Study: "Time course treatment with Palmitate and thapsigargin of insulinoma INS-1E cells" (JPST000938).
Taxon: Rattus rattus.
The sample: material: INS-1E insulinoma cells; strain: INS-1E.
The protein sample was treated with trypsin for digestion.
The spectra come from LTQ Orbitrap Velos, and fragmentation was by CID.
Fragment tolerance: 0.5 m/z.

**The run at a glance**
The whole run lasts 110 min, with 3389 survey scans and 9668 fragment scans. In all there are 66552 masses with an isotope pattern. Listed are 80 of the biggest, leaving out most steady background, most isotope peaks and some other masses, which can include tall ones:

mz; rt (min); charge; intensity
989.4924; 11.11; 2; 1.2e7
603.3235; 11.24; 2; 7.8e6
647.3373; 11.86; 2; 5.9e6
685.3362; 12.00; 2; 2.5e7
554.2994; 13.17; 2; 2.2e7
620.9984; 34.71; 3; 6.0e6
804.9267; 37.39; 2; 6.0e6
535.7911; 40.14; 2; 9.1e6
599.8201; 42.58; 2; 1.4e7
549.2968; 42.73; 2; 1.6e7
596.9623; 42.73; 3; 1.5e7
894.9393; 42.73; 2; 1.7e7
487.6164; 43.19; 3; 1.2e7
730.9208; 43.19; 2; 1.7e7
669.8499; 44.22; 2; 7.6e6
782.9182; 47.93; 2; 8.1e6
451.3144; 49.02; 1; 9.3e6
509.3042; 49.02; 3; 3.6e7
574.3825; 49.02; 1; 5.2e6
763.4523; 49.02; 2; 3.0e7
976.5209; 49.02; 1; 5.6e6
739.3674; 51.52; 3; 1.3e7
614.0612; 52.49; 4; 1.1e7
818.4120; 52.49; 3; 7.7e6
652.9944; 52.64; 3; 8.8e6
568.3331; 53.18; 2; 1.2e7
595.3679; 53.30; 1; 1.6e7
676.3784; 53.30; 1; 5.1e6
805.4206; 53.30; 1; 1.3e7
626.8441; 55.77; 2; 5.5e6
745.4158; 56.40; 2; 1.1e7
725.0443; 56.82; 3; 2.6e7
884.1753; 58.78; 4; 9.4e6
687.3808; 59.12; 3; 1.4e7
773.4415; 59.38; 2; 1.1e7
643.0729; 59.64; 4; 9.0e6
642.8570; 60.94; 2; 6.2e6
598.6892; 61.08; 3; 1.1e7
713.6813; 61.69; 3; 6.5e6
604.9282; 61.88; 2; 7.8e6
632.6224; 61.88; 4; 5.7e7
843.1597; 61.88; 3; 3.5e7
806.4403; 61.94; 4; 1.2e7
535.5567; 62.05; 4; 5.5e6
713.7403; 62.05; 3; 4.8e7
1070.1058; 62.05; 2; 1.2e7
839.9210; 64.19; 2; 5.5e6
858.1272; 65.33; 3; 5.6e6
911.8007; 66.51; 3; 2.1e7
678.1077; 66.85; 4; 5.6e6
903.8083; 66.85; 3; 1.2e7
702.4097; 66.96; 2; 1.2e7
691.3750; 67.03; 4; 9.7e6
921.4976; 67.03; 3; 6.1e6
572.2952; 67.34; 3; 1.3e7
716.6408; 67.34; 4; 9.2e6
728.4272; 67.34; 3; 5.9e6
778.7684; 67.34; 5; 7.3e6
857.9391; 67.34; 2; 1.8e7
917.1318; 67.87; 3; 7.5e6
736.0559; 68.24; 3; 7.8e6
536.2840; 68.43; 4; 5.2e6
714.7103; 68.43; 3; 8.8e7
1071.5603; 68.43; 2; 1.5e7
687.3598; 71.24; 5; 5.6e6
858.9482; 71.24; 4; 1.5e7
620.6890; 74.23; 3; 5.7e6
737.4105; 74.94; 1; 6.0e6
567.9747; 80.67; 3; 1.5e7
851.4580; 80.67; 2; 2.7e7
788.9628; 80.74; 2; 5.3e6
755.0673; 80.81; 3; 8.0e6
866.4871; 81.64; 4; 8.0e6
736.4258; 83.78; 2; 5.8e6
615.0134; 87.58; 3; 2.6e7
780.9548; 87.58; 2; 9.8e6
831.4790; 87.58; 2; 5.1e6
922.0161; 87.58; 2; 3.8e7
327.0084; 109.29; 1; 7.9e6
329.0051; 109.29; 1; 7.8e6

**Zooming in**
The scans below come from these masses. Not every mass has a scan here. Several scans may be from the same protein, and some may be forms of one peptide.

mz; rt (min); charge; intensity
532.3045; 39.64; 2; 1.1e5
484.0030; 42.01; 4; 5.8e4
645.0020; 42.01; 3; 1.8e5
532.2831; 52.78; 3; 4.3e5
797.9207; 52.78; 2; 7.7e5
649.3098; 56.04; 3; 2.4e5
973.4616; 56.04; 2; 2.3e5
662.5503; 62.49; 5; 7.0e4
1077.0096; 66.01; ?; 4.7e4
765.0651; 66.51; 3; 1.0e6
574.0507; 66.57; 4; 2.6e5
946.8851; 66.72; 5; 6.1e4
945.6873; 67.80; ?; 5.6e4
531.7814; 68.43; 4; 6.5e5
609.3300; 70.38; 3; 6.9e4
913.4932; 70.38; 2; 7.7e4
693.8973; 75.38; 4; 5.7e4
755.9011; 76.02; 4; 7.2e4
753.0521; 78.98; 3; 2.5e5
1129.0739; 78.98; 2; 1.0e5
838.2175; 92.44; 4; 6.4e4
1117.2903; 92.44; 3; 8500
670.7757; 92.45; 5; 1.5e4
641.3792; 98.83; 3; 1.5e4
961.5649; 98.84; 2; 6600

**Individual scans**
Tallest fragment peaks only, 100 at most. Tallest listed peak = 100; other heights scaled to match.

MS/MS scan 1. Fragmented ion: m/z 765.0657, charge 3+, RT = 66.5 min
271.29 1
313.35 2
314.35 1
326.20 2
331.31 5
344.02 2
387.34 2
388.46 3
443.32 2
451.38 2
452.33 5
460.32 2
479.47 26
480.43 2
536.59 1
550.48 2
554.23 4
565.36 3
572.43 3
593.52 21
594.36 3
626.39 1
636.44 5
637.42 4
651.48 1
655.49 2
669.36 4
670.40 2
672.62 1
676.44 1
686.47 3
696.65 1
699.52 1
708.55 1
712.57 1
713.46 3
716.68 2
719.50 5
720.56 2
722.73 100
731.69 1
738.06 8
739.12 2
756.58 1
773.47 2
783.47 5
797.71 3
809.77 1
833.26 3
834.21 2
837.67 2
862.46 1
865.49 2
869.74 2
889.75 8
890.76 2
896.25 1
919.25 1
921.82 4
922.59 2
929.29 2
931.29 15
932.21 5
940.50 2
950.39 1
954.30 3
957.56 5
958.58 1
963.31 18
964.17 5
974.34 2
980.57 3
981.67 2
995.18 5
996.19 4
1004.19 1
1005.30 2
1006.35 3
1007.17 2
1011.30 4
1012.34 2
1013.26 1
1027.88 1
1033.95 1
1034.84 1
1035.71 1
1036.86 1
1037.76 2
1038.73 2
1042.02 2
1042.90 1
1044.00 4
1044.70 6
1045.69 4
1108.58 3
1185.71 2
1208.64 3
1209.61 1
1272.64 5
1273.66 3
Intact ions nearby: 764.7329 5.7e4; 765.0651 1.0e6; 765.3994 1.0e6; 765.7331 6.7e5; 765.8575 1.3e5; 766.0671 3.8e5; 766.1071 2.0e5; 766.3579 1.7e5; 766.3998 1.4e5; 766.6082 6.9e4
Peak annotations: 331.31 [y2 +RR], 686.47 [y5 +PEE], 773.47 [y6 +S], 387.34 [y6^2], 957.56 [y8 +AL], 479.47 [y8^2], 593.52 [y10^2 +LD], 452.33 [b1 +[+304.2054]-M[+15.9949]], 565.36 [b2 +L], 636.44 [b3 +A], 783.47 [b4 +M[+15.9949]], 1108.58 [b7 +PLD], 958.58 [y8 13C]
Ranking: {"[+304.2054]-M[+15.9949]LAM[+15.9949]PLDLDALSPEERR": "firm, 99%"}
Protein: Mitochondrial ribosomal protein L55 (Predicted), isoform CRA_a (Mrpl55, A6HEY4, Rattus norvegicus)

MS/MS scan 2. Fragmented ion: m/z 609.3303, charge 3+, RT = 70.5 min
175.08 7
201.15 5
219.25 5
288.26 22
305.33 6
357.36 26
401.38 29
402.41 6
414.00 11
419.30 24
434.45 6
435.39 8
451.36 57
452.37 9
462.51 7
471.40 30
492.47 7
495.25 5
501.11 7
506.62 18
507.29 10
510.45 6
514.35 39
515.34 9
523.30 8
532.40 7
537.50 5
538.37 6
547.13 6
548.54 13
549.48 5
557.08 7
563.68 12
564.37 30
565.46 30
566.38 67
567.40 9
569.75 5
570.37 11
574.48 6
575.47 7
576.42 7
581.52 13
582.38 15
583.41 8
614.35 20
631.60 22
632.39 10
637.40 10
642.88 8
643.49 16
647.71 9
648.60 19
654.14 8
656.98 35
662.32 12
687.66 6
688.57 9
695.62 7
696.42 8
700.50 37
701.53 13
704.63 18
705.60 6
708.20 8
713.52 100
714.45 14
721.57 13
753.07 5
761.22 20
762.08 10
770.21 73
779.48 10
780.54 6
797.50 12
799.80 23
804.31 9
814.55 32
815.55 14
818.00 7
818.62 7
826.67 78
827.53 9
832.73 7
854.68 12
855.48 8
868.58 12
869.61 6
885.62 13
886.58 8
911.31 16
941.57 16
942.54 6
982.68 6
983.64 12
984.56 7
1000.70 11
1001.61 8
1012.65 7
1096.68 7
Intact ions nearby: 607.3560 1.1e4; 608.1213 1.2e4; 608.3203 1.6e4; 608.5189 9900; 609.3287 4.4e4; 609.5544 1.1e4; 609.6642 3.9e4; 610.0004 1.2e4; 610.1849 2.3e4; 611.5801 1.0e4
Peak annotations: 288.26 [y2 +IR], 401.38 [y3 +L], 514.35 [y4 +L], 643.49 [y5 +E], 700.50 [y6 +G], 814.55 [y7 +N], 885.62 [y8 +A], 1000.70 [y9 +D], 419.30 [b1 +[+304.2054]-N], 566.38 [b2 +F], 941.57 [b5 +M[+15.9949]LD], 1012.65 [b6 +A], 656.98 [b9^2 +NGE], 770.21 [b11^2 +LL], 826.67 [b12^2 +I], 797.50 [y7-NH3], 868.58 [y8-NH3], 1096.68 [y10-NH3], 696.42 [b3-NH3], 538.37 [a2], 704.63 [y12^2 or b10-H2O^2], 713.52 [b10^2 or b3], 402.41 [y3 13C], 515.34 [y4 13C], 567.40 [b2 13C], 701.53 [y6 13C], 815.55 [y7 13C], 869.61 [y8-NH3 13C], 886.58 [y8 13C], 942.54 [b5 13C], 1001.61 [y9 13C]
Ranking: {"[+304.2054]-NFM[+15.9949]LDANGELLIR": "firm, 99%"}
Protein: Contactin-1 (Cntn1, Q63198, Rattus norvegicus)

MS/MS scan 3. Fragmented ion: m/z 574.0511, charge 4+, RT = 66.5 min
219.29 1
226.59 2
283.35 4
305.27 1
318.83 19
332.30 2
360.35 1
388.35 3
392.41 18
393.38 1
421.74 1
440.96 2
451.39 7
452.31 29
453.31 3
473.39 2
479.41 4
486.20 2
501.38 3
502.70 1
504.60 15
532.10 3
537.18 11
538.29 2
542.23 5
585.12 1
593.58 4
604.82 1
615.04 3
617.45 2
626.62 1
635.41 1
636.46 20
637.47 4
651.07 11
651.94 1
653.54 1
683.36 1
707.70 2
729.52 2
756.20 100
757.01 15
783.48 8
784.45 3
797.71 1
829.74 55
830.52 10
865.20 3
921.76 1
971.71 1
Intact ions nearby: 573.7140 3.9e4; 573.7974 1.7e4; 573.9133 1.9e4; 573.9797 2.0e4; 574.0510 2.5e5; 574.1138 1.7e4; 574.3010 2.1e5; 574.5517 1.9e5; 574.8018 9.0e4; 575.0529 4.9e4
The same neutral mass as scan 1, in a different charge state and at about the same time. Recurring here: scan 1's b1, b3, b4, y8^2 and y10^2.
Peak annotations: 479.41 [y8^2], 537.18 [y9^2 +D], 593.58 [y10^2 +L], 651.07 [y11^2 +D], 707.70 [y12^2 +L], 756.20 [y13^2 +P], 504.60 [y13^3], 829.74 [y14^2 +M[+15.9949]], 865.20 [y15^2 +A], 615.04 [y16^3 +L], 452.31 [b1 +[+304.2054]-M[+15.9949]], 283.35 [b2^2 +L], 636.46 [b3 +A], 318.83 [b3^2], 783.48 [b4 +M[+15.9949]], 392.41 [b4^2], 453.31 [b1 13C], 637.47 [b3 13C], 784.45 [b4 13C]
Ranking: {"[+304.2054]-M[+15.9949]LAM[+15.9949]PLDLDALSPEERR": "firm, 99%"}
Protein: Mitochondrial ribosomal protein L55 (Predicted), isoform CRA_a (Mrpl55, A6HEY4, Rattus norvegicus)

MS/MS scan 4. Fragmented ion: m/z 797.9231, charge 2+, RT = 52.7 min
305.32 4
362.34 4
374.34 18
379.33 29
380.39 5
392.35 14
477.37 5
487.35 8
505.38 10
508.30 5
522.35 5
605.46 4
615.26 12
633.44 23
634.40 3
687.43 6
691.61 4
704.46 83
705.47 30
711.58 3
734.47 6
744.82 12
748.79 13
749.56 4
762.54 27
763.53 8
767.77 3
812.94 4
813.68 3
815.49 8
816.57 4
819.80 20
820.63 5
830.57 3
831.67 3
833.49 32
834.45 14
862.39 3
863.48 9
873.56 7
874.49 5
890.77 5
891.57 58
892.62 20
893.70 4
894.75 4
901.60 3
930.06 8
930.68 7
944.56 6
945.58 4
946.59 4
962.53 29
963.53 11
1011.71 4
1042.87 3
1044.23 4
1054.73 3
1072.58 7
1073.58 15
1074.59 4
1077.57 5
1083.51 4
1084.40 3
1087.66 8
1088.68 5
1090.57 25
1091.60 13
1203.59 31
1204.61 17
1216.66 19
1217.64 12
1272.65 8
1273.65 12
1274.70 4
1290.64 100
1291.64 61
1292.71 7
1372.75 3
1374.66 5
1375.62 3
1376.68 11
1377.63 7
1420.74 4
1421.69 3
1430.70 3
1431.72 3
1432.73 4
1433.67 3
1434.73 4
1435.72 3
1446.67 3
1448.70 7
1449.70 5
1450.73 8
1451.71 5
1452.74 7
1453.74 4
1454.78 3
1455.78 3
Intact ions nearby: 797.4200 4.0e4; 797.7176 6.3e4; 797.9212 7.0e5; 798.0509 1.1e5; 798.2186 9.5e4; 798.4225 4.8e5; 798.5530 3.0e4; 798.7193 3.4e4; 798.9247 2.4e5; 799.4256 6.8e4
Peak annotations: 379.33 [y3 +GFR], 508.30 [y4 +E], 704.46 [y6 +PV], 833.49 [y7 +E], 962.53 [y8 +E], 1090.57 [y9 +Q], 1203.59 [y10 +L], 392.35 [b1 +[+304.2054]-S], 505.38 [b2 +L], 633.44 [b3 +Q], 762.54 [b4 +E], 891.57 [b5 +E], 1087.66 [b7 +PV], 1216.66 [b8 +E], 1273.65 [b9 +G], 1420.74 [b10 +F], 305.32 [y2-NH3], 362.34 [y3-NH3], 687.43 [y6-NH3], 815.49 [y7-H2O], 944.56 [y8-H2O], 1072.58 [y9-H2O], 1073.58 [y9-NH3], 487.35 [b2-H2O], 873.56 [b5-H2O], 477.37 [a2], 605.46 [a3], 734.47 [a4], 380.39 [y3 13C], 634.40 [b3 13C], 705.47 [y6 13C], 763.53 [b4 13C], 816.57 [y7-H2O 13C], 834.45 [y7 13C], 892.62 [b5 13C], 963.53 [y8 13C], 1074.59 [y9-NH3 13C], 1088.68 [b7 13C], 1091.60 [y9 13C], 1204.61 [y10 13C], 1217.64 [b8 13C], 1274.70 [b9 13C], 1421.69 [b10 13C]
Ranking: {"[+304.2054]-SLQEEPVEGFR": "firm, 99%"}
Protein: E2 ubiquitin-conjugating enzyme (Ube2r2, B2RZ96, Rattus norvegicus)

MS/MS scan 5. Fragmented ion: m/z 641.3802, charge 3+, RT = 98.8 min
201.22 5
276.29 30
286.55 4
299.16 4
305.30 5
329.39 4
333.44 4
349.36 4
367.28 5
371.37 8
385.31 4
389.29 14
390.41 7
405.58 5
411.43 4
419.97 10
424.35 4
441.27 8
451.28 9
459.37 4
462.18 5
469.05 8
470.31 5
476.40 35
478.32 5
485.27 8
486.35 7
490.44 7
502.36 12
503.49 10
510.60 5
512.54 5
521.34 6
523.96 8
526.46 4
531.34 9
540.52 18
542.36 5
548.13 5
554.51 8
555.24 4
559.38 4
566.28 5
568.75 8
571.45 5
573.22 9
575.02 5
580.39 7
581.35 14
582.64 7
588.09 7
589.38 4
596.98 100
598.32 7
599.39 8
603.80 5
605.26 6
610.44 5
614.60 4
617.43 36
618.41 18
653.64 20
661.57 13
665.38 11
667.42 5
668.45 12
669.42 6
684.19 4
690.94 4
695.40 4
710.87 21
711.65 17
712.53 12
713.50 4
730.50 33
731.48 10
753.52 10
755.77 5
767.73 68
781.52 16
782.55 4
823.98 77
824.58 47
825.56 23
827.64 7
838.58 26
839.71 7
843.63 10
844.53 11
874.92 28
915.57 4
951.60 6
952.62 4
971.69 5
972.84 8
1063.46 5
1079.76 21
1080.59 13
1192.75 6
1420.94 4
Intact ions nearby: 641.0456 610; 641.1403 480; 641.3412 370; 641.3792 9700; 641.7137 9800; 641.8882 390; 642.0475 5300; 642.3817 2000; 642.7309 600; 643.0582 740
Peak annotations: 276.29 [y2 +TR], 389.29 [y3 +L], 502.36 [y4 +I], 617.43 [y5 +D], 730.50 [y6 +L], 843.63 [y7 +L], 971.69 [y8 +Q], 571.45 [y10^2 +GL], 521.34 [b2 +[+304.2054]-SE], 668.45 [b3 +F], 781.52 [b4 +I], 838.58 [b5 +G], 419.97 [b5^2], 951.60 [b6 +L], 476.40 [b6^2], 1079.76 [b7 +Q], 540.52 [b7^2], 1192.75 [b8 +L], 596.98 [b8^2], 653.64 [b9^2 +L], 1420.94 [b10 +D], 710.87 [b10^2], 767.73 [b11^2 +I], 823.98 [b12^2 +L], 874.92 [b13^2 +T], 371.37 [y3-H2O], 599.39 [y5-H2O], 531.34 [b7-H2O^2], 753.52 [a4], 618.41 [y5 13C], 669.42 [b3 13C], 731.48 [y6 13C], 782.55 [b4 13C], 839.71 [b5 13C], 952.62 [b6 13C], 1080.59 [b7 13C]
Ranking: {"[+304.2054]-SEFIGLQLLDILTR": "firm, 99%"}
Protein: Inverted formin 2 (Inf2, A0ABK0LVR6, Rattus norvegicus)

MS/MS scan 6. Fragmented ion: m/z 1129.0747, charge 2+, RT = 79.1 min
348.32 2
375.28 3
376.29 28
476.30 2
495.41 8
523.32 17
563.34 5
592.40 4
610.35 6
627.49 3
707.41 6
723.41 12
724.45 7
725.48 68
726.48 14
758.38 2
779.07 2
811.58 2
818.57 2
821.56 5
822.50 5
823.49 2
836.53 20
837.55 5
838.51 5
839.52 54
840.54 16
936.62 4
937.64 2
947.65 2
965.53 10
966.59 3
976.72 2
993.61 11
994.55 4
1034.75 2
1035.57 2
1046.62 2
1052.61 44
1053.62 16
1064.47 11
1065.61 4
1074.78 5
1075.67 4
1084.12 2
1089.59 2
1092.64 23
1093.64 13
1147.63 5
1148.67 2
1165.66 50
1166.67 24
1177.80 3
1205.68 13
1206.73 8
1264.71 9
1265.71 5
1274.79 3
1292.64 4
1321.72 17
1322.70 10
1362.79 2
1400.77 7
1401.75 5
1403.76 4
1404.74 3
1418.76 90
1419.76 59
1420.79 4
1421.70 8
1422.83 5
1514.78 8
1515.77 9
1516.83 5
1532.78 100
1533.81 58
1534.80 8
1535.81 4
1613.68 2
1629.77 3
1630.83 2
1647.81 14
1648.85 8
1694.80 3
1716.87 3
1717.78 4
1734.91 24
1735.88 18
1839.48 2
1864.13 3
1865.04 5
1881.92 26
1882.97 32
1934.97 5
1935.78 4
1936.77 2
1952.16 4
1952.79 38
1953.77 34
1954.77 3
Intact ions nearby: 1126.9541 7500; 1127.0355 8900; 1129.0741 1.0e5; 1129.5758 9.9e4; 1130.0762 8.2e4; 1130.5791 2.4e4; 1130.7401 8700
Peak annotations: 375.28 [y3 +LSR], 476.30 [y4 +T], 563.34 [y5 +S], 723.41 [y6 +C[+57.0215]], 836.53 [y7 +L], 965.53 [y8 +E], 1052.61 [y9 +S], 1165.66 [y10 +L], 1264.71 [y11 +V], 1321.72 [y12 +G], 1418.76 [y13 +P], 1532.78 [y14 +N], 1647.81 [y15 +D], 1734.91 [y16 +S], 1881.92 [y17 +F], 376.29 [b1 +[+304.2054]-A], 523.32 [b2 +F], 610.35 [b3 +S], 725.48 [b4 +D], 839.52 [b5 +N], 936.62 [b6 +P], 993.61 [b7 +G], 1092.64 [b8 +V], 1205.68 [b9 +L], 1292.64 [b10 +S], 1421.70 [b11 +E], 1694.80 [b13 +LC[+57.0215]], 1035.57 [y9-NH3], 1147.63 [y10-H2O], 1400.77 [y13-H2O], 1514.78 [y14-H2O], 1515.77 [y14-NH3], 1629.77 [y15-H2O], 1716.87 [y16-H2O], 1717.78 [y16-NH3], 592.40 [b3-H2O], 707.41 [b4-H2O], 821.56 [b5-H2O], 822.50 [b5-NH3], 1274.79 [b10-H2O], 1403.76 [b11-H2O], 348.32 [a1], 495.41 [a2], 811.58 [a5], 1064.47 [a8], 724.45 [y6 13C], 726.48 [b4 13C], 823.49 [b5-NH3 13C], 837.55 [y7 13C], 840.54 [b5 13C], 937.64 [b6 13C], 966.59 [y8 13C], 994.55 [b7 13C], 1053.62 [y9 13C], 1093.64 [b8 13C], 1166.67 [y10 13C], 1206.73 [b9 13C], 1265.71 [y11 13C], 1322.70 [y12 13C], 1419.76 [y13 13C], 1422.83 [b11 13C], 1533.81 [y14 13C], 1648.85 [y15 13C], 1735.88 [y16 13C]
Ranking: {"[+304.2054]-AFSDNPGVLSELC[+57.0215]STLSR": "firm, 99%"}
Protein: Armadillo repeat-containing protein 6 (Armc6, A0A9K3Y7P0, Rattus norvegicus)

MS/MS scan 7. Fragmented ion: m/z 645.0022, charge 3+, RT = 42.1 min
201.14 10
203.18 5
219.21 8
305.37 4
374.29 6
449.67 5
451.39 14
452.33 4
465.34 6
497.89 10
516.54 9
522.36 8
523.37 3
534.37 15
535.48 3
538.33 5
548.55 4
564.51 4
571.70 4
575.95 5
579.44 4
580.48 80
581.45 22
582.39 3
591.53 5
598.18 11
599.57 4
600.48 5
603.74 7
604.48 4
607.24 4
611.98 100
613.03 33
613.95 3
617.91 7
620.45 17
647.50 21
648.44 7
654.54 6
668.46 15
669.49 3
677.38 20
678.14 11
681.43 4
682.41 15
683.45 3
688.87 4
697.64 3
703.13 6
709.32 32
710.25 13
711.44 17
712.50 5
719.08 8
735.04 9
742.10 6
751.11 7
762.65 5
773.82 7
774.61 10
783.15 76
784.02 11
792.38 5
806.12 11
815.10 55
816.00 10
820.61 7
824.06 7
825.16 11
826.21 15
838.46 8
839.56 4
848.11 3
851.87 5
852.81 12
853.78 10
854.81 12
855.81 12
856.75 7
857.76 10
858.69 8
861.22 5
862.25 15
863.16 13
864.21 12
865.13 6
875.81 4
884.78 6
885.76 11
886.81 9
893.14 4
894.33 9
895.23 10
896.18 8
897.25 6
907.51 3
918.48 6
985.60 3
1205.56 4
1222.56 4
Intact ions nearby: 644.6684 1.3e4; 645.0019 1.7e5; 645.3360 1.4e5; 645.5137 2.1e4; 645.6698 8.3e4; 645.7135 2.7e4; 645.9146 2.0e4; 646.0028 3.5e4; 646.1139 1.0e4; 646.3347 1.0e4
Peak annotations: 451.39 [y1 +K[+304.2054]], 598.18 [y2 +M[+15.9949]], 711.44 [y3 +I], 548.55 [y6^2 +RLD], 677.38 [y8^2 +EE], 735.04 [y9^2 +D], 465.34 [b1 +[+304.2054]-C[+57.0215]], 709.32 [b3 +DE], 838.46 [b4 +E], 497.89 [b5^2 +R], 1222.56 [b7 +LD], 611.98 [b7^2], 742.10 [b9^2 +IM[+15.9949]], 580.48 [b2 or y2-H2O], 668.46 [b8^2 or y8-H2O^2], 452.33 [y1 13C], 710.25 [b3 13C], 712.50 [y3 13C], 839.56 [b4 13C]
Ranking: {"[+304.2054]-C[+57.0215]DEERLDIM[+15.9949]K[+304.2054]": "firm, 99%"}
Protein: Dual E2 ubiquitin-conjugating enzyme/E3 ubiquitin-protein ligase BIRC6 (Birc6, A0A0G2JZ53, Rattus norvegicus)

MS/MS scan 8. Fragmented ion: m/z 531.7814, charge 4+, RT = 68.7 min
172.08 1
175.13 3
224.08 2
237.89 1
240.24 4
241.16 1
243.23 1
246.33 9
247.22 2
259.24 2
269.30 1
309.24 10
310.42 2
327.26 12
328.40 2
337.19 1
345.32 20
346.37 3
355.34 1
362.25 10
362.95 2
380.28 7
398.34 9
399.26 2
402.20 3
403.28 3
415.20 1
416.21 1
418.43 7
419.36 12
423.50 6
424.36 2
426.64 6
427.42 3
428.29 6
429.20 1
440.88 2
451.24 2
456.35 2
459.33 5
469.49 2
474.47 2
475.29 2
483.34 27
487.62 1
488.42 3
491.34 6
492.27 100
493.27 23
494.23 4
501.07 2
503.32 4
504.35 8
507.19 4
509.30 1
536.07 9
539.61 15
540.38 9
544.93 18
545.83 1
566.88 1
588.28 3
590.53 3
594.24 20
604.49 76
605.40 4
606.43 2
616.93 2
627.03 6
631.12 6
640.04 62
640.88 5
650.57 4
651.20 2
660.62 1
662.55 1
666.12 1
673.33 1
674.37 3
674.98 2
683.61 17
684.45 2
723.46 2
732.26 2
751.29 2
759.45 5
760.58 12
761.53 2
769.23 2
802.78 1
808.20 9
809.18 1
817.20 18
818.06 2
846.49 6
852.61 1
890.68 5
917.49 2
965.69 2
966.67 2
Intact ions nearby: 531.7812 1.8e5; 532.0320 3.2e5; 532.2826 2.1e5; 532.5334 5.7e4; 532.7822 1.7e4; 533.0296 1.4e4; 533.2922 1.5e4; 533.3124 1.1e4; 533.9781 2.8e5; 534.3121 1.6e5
Peak annotations: 175.13 [y1 +R], 246.33 [y2 +A], 345.32 [y3 +V], 492.27 [y4 +M[+15.9949]], 759.45 [y7 +D[-18.0106]GI], 846.49 [y8 +S], 459.33 [y9^2 +A], 723.46 [b3 +[+304.2054]-RFD], 362.25 [b3^2], 965.69 [b5 +EI], 483.34 [b5^2], 604.49 [b7^2 +LE], 640.04 [b8^2 +A], 683.61 [b9^2 +S], 760.58 [b11^2 +D[-18.0106]G], 817.20 [b12^2 +I], 890.68 [b13^2 +M[+15.9949]], 327.26 [y3-H2O], 590.53 [b2-H2O], 808.20 [b12-H2O^2], 493.27 [y4 13C]
Ranking: {"[+304.2054]-RFDEILEASD[-18.0106]GIM[+15.9949]VAR": "fair, 80%", "[+304.2054]-RFDEILEAS[-18.0106]DGIM[+15.9949]VAR": "speculative, 10%"}
Localization is not certain.
Protein: Pyruvate kinase PKM (Pkm, P11980, Rattus norvegicus)

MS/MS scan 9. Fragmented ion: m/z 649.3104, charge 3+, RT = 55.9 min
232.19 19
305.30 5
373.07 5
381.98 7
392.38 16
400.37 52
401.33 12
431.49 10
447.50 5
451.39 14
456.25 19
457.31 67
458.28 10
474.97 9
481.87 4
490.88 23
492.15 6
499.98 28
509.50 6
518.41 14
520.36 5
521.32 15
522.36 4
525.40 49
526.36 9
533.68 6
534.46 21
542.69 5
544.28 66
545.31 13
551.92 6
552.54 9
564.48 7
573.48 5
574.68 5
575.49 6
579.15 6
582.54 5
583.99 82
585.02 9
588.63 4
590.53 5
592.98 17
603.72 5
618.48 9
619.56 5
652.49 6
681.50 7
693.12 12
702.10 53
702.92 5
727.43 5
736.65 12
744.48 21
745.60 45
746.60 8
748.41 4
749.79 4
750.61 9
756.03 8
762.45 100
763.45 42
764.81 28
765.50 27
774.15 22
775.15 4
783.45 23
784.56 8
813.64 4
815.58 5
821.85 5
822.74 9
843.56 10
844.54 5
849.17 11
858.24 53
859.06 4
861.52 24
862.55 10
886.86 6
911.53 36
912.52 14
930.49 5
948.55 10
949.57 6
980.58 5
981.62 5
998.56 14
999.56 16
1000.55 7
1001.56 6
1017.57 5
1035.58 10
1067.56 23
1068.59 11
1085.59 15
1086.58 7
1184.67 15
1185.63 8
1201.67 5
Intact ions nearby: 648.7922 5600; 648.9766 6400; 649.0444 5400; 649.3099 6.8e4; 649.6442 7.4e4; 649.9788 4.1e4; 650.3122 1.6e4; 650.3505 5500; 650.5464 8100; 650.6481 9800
Peak annotations: 232.19 [y2 +GR], 400.37 [y4 +PA], 457.31 [y5 +G], 544.28 [y6 +S], 762.45 [y7 +W[+31.9898]], 381.98 [y7^2], 861.52 [y8 +V], 431.49 [y8^2], 948.55 [y9 +S], 474.97 [y9^2], 1035.58 [y10 +S], 518.41 [y10^2], 582.54 [y11^2 +Q], 392.38 [b1 +[+304.2054]-S], 521.32 [b2 +E], 783.45 [b4 +DF], 911.53 [b5 +Q], 998.56 [b6 +S], 1085.59 [b7 +S], 1184.67 [b8 +V], 592.98 [b8^2], 702.10 [b9^2 +W[+31.9898]], 745.60 [b10^2 +S], 774.15 [b11^2 +G], 822.74 [b12^2 +P], 858.24 [b13^2 +A], 930.49 [y9-H2O], 1017.57 [y10-H2O], 980.58 [b6-H2O], 1067.56 [b7-H2O], 534.46 [b7-H2O^2], 583.99 [b8-H2O^2], 693.12 [b9-H2O^2], 736.65 [b10-H2O^2], 849.17 [b13-H2O^2], 401.33 [y4 13C], 458.28 [y5 13C], 522.36 [b2 13C], 545.31 [y6 13C], 763.45 [y7 13C], 784.56 [b4 13C], 862.55 [y8 13C], 912.52 [b5 13C], 949.57 [y9 13C], 1068.59 [b7-H2O 13C], 1086.58 [b7 13C], 1185.63 [b8 13C]
Ranking: {"[+304.2054]-SEDFQSSVW[+31.9898]SGPAGR": "good, 90%"}
Protein: Elongation factor-like GTPase 1 (Efl1, A6JCK4, Rattus norvegicus)

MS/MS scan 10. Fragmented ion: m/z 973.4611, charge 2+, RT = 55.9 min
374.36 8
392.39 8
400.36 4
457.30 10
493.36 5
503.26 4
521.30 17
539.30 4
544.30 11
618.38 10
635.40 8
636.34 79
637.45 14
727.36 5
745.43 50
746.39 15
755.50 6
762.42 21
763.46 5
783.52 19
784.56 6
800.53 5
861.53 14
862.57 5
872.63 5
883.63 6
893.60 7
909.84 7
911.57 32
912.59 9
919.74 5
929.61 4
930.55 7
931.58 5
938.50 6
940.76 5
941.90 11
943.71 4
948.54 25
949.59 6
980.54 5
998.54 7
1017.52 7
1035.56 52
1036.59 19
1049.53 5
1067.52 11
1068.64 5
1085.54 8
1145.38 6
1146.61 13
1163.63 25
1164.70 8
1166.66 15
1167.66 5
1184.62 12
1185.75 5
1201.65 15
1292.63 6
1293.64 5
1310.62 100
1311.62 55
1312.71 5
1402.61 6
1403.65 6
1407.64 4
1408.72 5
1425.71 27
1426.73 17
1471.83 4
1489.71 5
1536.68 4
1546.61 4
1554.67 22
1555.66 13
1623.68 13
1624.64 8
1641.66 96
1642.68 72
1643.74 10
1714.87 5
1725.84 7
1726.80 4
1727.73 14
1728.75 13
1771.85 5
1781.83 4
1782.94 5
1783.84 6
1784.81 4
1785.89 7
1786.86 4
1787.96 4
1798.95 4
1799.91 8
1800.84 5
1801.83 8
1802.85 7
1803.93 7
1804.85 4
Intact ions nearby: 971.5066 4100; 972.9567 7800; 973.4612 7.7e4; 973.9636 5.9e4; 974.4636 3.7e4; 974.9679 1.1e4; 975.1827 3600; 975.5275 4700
Same neutral mass as scan 9, in a different charge state and at about the same time. The peaks in common include scan 9's b8, y4, y5, y6, y7, y8, y9 and y10.
Peak annotations: 400.36 [y4], 457.30 [y5 +G], 544.30 [y6 +S], 762.42 [y7 +W[+31.9898]], 861.53 [y8 +V], 948.54 [y9 +S], 1035.56 [y10 +S], 1163.63 [y11 +Q], 1310.62 [y12 +F], 1425.71 [y13 +D], 1554.67 [y14 +E], 392.39 [b1 +[+304.2054]-S], 521.30 [b2 +E], 636.34 [b3 +D], 783.52 [b4 +F], 911.57 [b5 +Q], 998.54 [b6 +S], 1085.54 [b7 +S], 1184.62 [b8 +V], 1402.61 [b9 +W[+31.9898]], 1489.71 [b10 +S], 1714.87 [b13 +GPA], 1771.85 [b14 +G], 745.43 [y7-NH3], 930.55 [y9-H2O], 1017.52 [y10-H2O], 1146.61 [y11-NH3], 1292.63 [y12-H2O], 1407.64 [y13-H2O], 1408.72 [y13-NH3], 1536.68 [y14-H2O], 503.26 [b2-H2O], 618.38 [b3-H2O], 893.60 [b5-H2O], 980.54 [b6-H2O], 1067.52 [b7-H2O], 1166.66 [b8-H2O], 1471.83 [b10-H2O], 493.36 [a2], 755.50 [a4], 883.63 [a5], 637.45 [b3 13C], 746.39 [y7-NH3 13C], 763.46 [y7 13C], 784.56 [b4 13C], 862.57 [y8 13C], 912.59 [b5 13C], 949.59 [y9 13C], 1036.59 [y10 13C], 1164.70 [y11 13C], 1185.75 [b8 13C], 1311.62 [y12 13C], 1403.65 [b9 13C], 1426.73 [y13 13C], 1555.66 [y14 13C]
Ranking: {"[+304.2054]-SEDFQSSVW[+31.9898]SGPAGR": "good, 90%"}
Protein: Elongation factor-like GTPase 1 (Efl1, A6JCK4, Rattus norvegicus)

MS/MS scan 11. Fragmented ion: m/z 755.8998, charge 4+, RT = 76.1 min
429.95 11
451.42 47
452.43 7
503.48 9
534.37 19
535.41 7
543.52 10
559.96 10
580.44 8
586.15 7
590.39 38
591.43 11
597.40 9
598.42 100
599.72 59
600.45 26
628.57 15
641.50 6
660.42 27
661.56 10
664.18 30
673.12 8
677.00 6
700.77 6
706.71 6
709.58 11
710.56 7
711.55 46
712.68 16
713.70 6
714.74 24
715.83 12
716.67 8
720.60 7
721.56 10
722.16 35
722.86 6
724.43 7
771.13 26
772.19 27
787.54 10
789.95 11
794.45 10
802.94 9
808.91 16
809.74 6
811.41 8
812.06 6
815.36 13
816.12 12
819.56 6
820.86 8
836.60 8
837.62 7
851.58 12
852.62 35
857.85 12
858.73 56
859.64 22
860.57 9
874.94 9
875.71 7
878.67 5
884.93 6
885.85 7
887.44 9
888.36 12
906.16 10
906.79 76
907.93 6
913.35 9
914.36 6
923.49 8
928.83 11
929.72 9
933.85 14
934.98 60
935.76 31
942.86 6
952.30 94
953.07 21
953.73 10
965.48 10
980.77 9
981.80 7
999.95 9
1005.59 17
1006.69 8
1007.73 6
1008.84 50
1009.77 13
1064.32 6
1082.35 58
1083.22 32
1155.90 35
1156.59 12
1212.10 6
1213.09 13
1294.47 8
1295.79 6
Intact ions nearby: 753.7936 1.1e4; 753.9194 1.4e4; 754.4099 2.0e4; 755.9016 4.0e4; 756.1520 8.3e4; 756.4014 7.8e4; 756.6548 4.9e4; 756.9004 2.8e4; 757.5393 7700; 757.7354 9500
Peak annotations: 451.42 [y1 +K[+304.2054]], 598.42 [y2 +M[+15.9949]], 711.55 [y3 +L], 858.73 [y4 +F], 429.95 [y4^2], 1005.59 [y5 +M[+15.9949]], 503.48 [y5^2], 559.96 [y6^2 +L], 590.39 [b3 +[+304.2054]-GLD], 543.52 [b7^2], 628.57 [b9^2 +IG], 664.18 [b10^2 +A], 714.74 [b11^2 +T], 772.19 [b12^2 +D], 952.30 [b16^2], 1008.84 [b17^2 +L], 1082.35 [b18^2 +M[+15.9949]], 1155.90 [b19^2 +F], 580.44 [y2-H2O], 887.44 [b15^2 or y21^3], 452.43 [y1 13C], 591.43 [b3 13C], 712.68 [y3 13C], 859.64 [y4 13C], 1006.69 [y5 13C]
Ranking: {"[+304.2054]-GLDPERIIGATDSSGELM[+15.9949]FLM[+15.9949]K[+304.2054]": "firm, 99%"}
Protein: a variant or close relative of Chromobox 1 (Cbx1, A0A8I5ZM96, Rattus norvegicus)

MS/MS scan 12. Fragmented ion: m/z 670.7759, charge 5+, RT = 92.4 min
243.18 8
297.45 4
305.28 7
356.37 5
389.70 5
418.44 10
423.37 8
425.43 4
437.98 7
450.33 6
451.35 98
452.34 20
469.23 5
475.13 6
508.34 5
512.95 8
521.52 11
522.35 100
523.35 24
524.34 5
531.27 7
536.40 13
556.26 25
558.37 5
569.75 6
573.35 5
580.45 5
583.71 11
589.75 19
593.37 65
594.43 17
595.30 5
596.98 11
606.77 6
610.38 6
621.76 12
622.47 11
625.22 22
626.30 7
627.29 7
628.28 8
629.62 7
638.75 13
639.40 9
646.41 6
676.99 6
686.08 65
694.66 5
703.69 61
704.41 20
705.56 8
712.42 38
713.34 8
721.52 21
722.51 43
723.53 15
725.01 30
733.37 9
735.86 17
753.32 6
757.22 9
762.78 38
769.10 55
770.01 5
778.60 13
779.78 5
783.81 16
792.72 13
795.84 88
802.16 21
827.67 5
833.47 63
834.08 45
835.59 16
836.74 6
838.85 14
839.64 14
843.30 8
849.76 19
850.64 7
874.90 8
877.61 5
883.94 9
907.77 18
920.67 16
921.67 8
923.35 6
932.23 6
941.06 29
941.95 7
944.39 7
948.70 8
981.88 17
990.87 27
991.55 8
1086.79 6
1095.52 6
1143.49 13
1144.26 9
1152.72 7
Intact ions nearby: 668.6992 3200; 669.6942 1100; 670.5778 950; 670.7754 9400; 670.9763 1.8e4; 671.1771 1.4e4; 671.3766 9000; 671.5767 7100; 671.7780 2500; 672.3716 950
Peak annotations: 451.35 [y1 +K[+304.2054]], 522.35 [y2 +A], 593.37 [y3 +A], 722.51 [y4 +E], 835.59 [y5 +I], 418.44 [y5^2], 948.70 [y6 +L], 686.08 [y10^2], 792.72 [y12^2 +NV], 907.77 [y14^2 +ET], 622.47 [b3 +[+304.2054]-AVM[+15.9949]], 638.75 [b9^2], 712.42 [b10^2 +F], 769.10 [b11^2 +L], 833.47 [b12^2 +E], 883.94 [b13^2 +T], 941.06 [b14^2 +N], 990.87 [b15^2 +V], 704.41 [y4-H2O], 452.34 [y1 13C], 523.35 [y2 13C], 705.56 [y4-H2O 13C], 723.53 [y4 13C], 836.74 [y5 13C]
Ranking: {"[+304.2054]-AVM[+15.9949]DHISDSFLETNVPLLVLIEAAK[+304.2054]": "firm, 98%"}
Protein: Catenin alpha-2 (Ctnna2, A0ABK0LFY4, Rattus norvegicus)

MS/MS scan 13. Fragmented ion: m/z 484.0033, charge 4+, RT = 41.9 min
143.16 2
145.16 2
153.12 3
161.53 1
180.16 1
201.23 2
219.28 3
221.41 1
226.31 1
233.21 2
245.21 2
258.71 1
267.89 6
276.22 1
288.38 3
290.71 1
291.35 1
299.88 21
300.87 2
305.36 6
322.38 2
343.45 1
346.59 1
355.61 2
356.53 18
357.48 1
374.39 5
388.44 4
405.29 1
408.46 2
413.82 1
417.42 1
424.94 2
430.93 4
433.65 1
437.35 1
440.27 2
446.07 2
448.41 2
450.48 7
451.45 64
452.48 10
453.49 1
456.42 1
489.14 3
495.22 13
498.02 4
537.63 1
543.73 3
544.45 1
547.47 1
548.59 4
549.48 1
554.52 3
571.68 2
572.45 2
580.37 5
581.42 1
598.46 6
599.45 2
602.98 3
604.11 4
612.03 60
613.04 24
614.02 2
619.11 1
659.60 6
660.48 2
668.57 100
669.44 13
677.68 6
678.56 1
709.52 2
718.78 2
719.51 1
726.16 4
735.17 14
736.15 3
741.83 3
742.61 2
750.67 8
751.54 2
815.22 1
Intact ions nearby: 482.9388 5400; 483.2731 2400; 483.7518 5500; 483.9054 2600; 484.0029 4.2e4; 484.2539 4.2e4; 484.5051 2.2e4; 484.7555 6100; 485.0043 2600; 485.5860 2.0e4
Same neutral mass as scan 7, at another charge and at about the same time. Shared peaks include scan 7's b3, b5^2, b7^2, y1, y2, y6^2, y8^2 and y9^2.
Peak annotations: 451.45 [y1 +K[+304.2054]], 598.46 [y2 +M[+15.9949]], 299.88 [y2^2], 356.53 [y3^2 +I], 548.59 [y6^2 +RLD], 677.68 [y8^2 +EE], 735.17 [y9^2 +D], 580.37 [b2 +[+304.2054]-C[+57.0215]D], 709.52 [b3 +E], 498.02 [b5^2 +ER], 554.52 [b6^2 +L], 612.03 [b7^2 +D], 668.57 [b8^2 +I], 452.48 [y1 13C], 581.42 [b2 13C], 599.45 [y2 13C]
Ranking: {"[+304.2054]-C[+57.0215]DEERLDIM[+15.9949]K[+304.2054]": "firm, 99%"}
Protein: Dual E2 ubiquitin-conjugating enzyme/E3 ubiquitin-protein ligase BIRC6 (Birc6, A0A0G2JZ53, Rattus norvegicus)

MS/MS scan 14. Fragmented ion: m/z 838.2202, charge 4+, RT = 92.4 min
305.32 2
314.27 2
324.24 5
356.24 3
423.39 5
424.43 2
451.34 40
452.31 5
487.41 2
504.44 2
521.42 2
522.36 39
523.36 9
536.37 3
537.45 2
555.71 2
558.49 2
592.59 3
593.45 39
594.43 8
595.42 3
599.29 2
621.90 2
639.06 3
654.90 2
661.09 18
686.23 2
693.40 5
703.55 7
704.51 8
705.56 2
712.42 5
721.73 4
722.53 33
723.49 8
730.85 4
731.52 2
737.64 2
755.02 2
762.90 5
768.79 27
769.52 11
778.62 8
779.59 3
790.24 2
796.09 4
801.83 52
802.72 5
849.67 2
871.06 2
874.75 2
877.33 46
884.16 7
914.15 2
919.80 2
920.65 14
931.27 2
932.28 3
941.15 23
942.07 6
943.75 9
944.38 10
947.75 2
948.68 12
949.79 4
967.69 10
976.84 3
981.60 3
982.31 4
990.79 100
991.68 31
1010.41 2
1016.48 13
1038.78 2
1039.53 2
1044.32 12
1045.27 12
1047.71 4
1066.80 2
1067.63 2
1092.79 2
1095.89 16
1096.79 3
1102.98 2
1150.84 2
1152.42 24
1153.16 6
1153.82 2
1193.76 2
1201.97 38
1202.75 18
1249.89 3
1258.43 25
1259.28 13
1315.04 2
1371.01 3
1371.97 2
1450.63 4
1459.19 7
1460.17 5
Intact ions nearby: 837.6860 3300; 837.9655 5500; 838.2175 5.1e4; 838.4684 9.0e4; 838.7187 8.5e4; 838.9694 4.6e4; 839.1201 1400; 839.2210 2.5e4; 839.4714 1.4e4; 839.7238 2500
Same neutral mass as scan 12, at another charge and at about the same time. The peaks in common include scan 12's b13^2, b14^2, b15^2, y1, y2, y3, y4 and y6.
Peak annotations: 451.34 [y1 +K[+304.2054]], 522.36 [y2 +A], 593.45 [y3 +A], 722.53 [y4 +E], 948.68 [y6 +LI], 1047.71 [y7 +V], 1371.01 [y10 +PLL], 712.42 [b10^2], 768.79 [b11^2 +L], 884.16 [b13^2 +ET], 941.15 [b14^2 +N], 990.79 [b15^2 +V], 1095.89 [b17^2 +PL], 1152.42 [b18^2 +L], 1201.97 [b19^2 +V], 1258.43 [b20^2 +L], 704.51 [y4-H2O], 452.31 [y1 13C], 523.36 [y2 13C], 705.56 [y4-H2O 13C], 723.49 [y4 13C], 949.79 [y6 13C], 1371.97 [y10 13C]
Ranking: {"[+304.2054]-AVM[+15.9949]DHISDSFLETNVPLLVLIEAAK[+304.2054]": "firm, 99%"}
Protein: Catenin alpha-2 (Ctnna2, A0ABK0LFY4, Rattus norvegicus)

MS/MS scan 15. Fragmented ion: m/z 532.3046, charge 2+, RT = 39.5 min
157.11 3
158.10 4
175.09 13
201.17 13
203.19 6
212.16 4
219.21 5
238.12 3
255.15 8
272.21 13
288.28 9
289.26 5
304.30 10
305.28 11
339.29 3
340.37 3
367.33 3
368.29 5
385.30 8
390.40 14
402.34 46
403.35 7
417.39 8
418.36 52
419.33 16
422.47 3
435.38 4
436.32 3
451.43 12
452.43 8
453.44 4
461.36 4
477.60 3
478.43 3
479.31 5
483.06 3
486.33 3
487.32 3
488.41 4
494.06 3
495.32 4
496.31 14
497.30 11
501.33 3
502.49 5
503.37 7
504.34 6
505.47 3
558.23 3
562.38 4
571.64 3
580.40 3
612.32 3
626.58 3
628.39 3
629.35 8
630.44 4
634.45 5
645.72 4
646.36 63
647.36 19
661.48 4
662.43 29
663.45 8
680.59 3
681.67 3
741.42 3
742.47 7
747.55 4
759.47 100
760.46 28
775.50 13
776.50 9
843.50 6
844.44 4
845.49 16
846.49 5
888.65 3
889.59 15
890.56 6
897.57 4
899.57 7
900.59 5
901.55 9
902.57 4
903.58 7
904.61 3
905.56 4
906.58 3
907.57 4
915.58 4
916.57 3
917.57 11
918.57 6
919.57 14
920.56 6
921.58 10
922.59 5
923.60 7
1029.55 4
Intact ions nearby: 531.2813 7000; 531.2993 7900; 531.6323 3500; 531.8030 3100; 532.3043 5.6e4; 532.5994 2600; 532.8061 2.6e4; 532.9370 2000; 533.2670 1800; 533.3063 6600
Peak annotations: 175.09 [y1 +R], 304.30 [y2 +E], 646.36 [y6], 418.36 [b1 +[+304.2054]-I], 562.38 [b3 +SG], 663.45 [b4 +T], 889.59 [b6 +PE], 157.11 [y1-H2O], 158.10 [y1-NH3], 628.39 [y6-H2O], 629.35 [y6-NH3], 742.47 [b5-H2O], 390.40 [a1], 419.33 [b1 13C], 630.44 [y6-NH3 13C], 647.36 [y6 13C], 890.56 [b6 13C]
Ranking: {"[+304.2054]-ISGTPER": "fair, 70%"}
Protein: EH domain binding protein 1-like 1 (Ehbp1l1, A0A8I5ZY32, Rattus norvegicus), if the peptide is right

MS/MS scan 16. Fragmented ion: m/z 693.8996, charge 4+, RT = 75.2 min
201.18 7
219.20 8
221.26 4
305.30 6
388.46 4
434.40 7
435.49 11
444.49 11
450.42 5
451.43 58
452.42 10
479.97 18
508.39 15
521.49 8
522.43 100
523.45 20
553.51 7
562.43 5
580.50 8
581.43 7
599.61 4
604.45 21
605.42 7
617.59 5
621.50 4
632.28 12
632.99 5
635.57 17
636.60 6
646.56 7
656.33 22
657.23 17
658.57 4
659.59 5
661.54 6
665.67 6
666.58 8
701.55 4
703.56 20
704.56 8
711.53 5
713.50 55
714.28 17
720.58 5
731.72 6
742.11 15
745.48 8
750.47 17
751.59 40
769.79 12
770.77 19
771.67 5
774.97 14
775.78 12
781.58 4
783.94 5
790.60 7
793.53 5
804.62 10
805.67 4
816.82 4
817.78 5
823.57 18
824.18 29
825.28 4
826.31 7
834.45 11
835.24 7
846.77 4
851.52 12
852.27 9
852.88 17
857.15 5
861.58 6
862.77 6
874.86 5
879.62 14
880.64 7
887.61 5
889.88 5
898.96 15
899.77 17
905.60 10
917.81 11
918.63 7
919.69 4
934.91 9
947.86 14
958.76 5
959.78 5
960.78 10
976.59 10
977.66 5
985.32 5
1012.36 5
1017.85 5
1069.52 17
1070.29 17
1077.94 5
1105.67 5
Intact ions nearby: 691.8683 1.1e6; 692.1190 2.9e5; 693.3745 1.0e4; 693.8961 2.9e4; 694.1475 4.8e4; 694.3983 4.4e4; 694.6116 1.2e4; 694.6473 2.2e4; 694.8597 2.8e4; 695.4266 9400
Peak annotations: 451.43 [y1 +K[+304.2054]], 522.43 [y2 +A], 635.57 [y3 +I], 750.47 [y4 +D], 879.62 [y5 +E], 770.77 [y8^2 +DIK[+304.2054]], 834.45 [y9^2 +Q], 898.96 [y10^2 +E], 934.91 [y11^2 +A], 985.32 [y12^2 +T], 604.45 [b3 +[+304.2054]-EGI], 703.56 [b4 +V], 804.62 [b5 +T], 905.60 [b6 +T], 976.59 [b7 +A], 1105.67 [b8 +E], 947.86 [b12^2], 1069.52 [b14^2 +ED], 861.58 [y5-H2O], 887.61 [b6-H2O], 452.42 [y1 13C], 523.45 [y2 13C], 605.42 [b3 13C], 636.60 [y3 13C], 704.56 [b4 13C], 805.67 [b5 13C], 880.64 [y5 13C], 977.66 [b7 13C]
Ranking: {"[+304.2054]-EGIVTTAEQDIK[+304.2054]EDIAK[+304.2054]": "firm, 99%"}
Protein: Heat shock protein 75 kDa, mitochondrial (Trap1, Q5XHZ0, Rattus norvegicus)

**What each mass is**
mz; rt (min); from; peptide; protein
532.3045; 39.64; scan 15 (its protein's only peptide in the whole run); [+304.2054]-ISGTPER (uncertain); Ehbp1l1, if the peptide is right (rests on one peptide)
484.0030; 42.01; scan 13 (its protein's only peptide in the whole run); [+304.2054]-C[+57.0215]DEERLDIM[+15.9949]K[+304.2054]; Birc6 (rests on one peptide)
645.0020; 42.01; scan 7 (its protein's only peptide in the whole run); [+304.2054]-C[+57.0215]DEERLDIM[+15.9949]K[+304.2054]; Birc6 (rests on one peptide)
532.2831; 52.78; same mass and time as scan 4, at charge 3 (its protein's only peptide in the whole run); [+304.2054]-SLQEEPVEGFR; Ube2r2 (rests on one peptide)
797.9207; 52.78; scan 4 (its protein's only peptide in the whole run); [+304.2054]-SLQEEPVEGFR; Ube2r2 (rests on one peptide)
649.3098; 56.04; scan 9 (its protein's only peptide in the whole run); [+304.2054]-SEDFQSSVW[+31.9898]SGPAGR; Efl1 (rests on one peptide)
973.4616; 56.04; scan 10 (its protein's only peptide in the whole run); [+304.2054]-SEDFQSSVW[+31.9898]SGPAGR; Efl1 (rests on one peptide)
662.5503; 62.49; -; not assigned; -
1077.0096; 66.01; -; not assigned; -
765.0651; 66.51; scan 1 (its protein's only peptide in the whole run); [+304.2054]-M[+15.9949]LAM[+15.9949]PLDLDALSPEERR; Mrpl55 (rests on one peptide)
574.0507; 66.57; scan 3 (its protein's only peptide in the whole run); [+304.2054]-M[+15.9949]LAM[+15.9949]PLDLDALSPEERR; Mrpl55 (rests on one peptide)
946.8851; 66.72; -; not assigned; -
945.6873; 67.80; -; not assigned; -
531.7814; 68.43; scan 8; [+304.2054]-RFDEILEASD[-18.0106]GIM[+15.9949]VAR (site uncertain); Pkm
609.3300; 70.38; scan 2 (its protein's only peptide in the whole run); [+304.2054]-NFM[+15.9949]LDANGELLIR; Cntn1 (rests on one peptide)
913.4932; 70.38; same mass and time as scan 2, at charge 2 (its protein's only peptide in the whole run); [+304.2054]-NFM[+15.9949]LDANGELLIR; Cntn1 (rests on one peptide)
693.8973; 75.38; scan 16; [+304.2054]-EGIVTTAEQDIK[+304.2054]EDIAK[+304.2054]; Trap1
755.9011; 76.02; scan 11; [+304.2054]-GLDPERIIGATDSSGELM[+15.9949]FLM[+15.9949]K[+304.2054]; a variant or close relative of Cbx1
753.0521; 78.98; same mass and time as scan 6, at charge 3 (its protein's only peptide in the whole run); [+304.2054]-AFSDNPGVLSELC[+57.0215]STLSR; Armc6 (rests on one peptide)
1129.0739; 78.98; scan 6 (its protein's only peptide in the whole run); [+304.2054]-AFSDNPGVLSELC[+57.0215]STLSR; Armc6 (rests on one peptide)
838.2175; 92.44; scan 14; [+304.2054]-AVM[+15.9949]DHISDSFLETNVPLLVLIEAAK[+304.2054]; Ctnna2
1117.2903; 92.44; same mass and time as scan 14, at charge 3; [+304.2054]-AVM[+15.9949]DHISDSFLETNVPLLVLIEAAK[+304.2054]; Ctnna2
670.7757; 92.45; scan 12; [+304.2054]-AVM[+15.9949]DHISDSFLETNVPLLVLIEAAK[+304.2054]; Ctnna2
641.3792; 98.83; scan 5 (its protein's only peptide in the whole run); [+304.2054]-SEFIGLQLLDILTR; Inf2 (rests on one peptide)
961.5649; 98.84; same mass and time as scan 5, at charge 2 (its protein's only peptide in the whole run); [+304.2054]-SEFIGLQLLDILTR; Inf2 (rests on one peptide)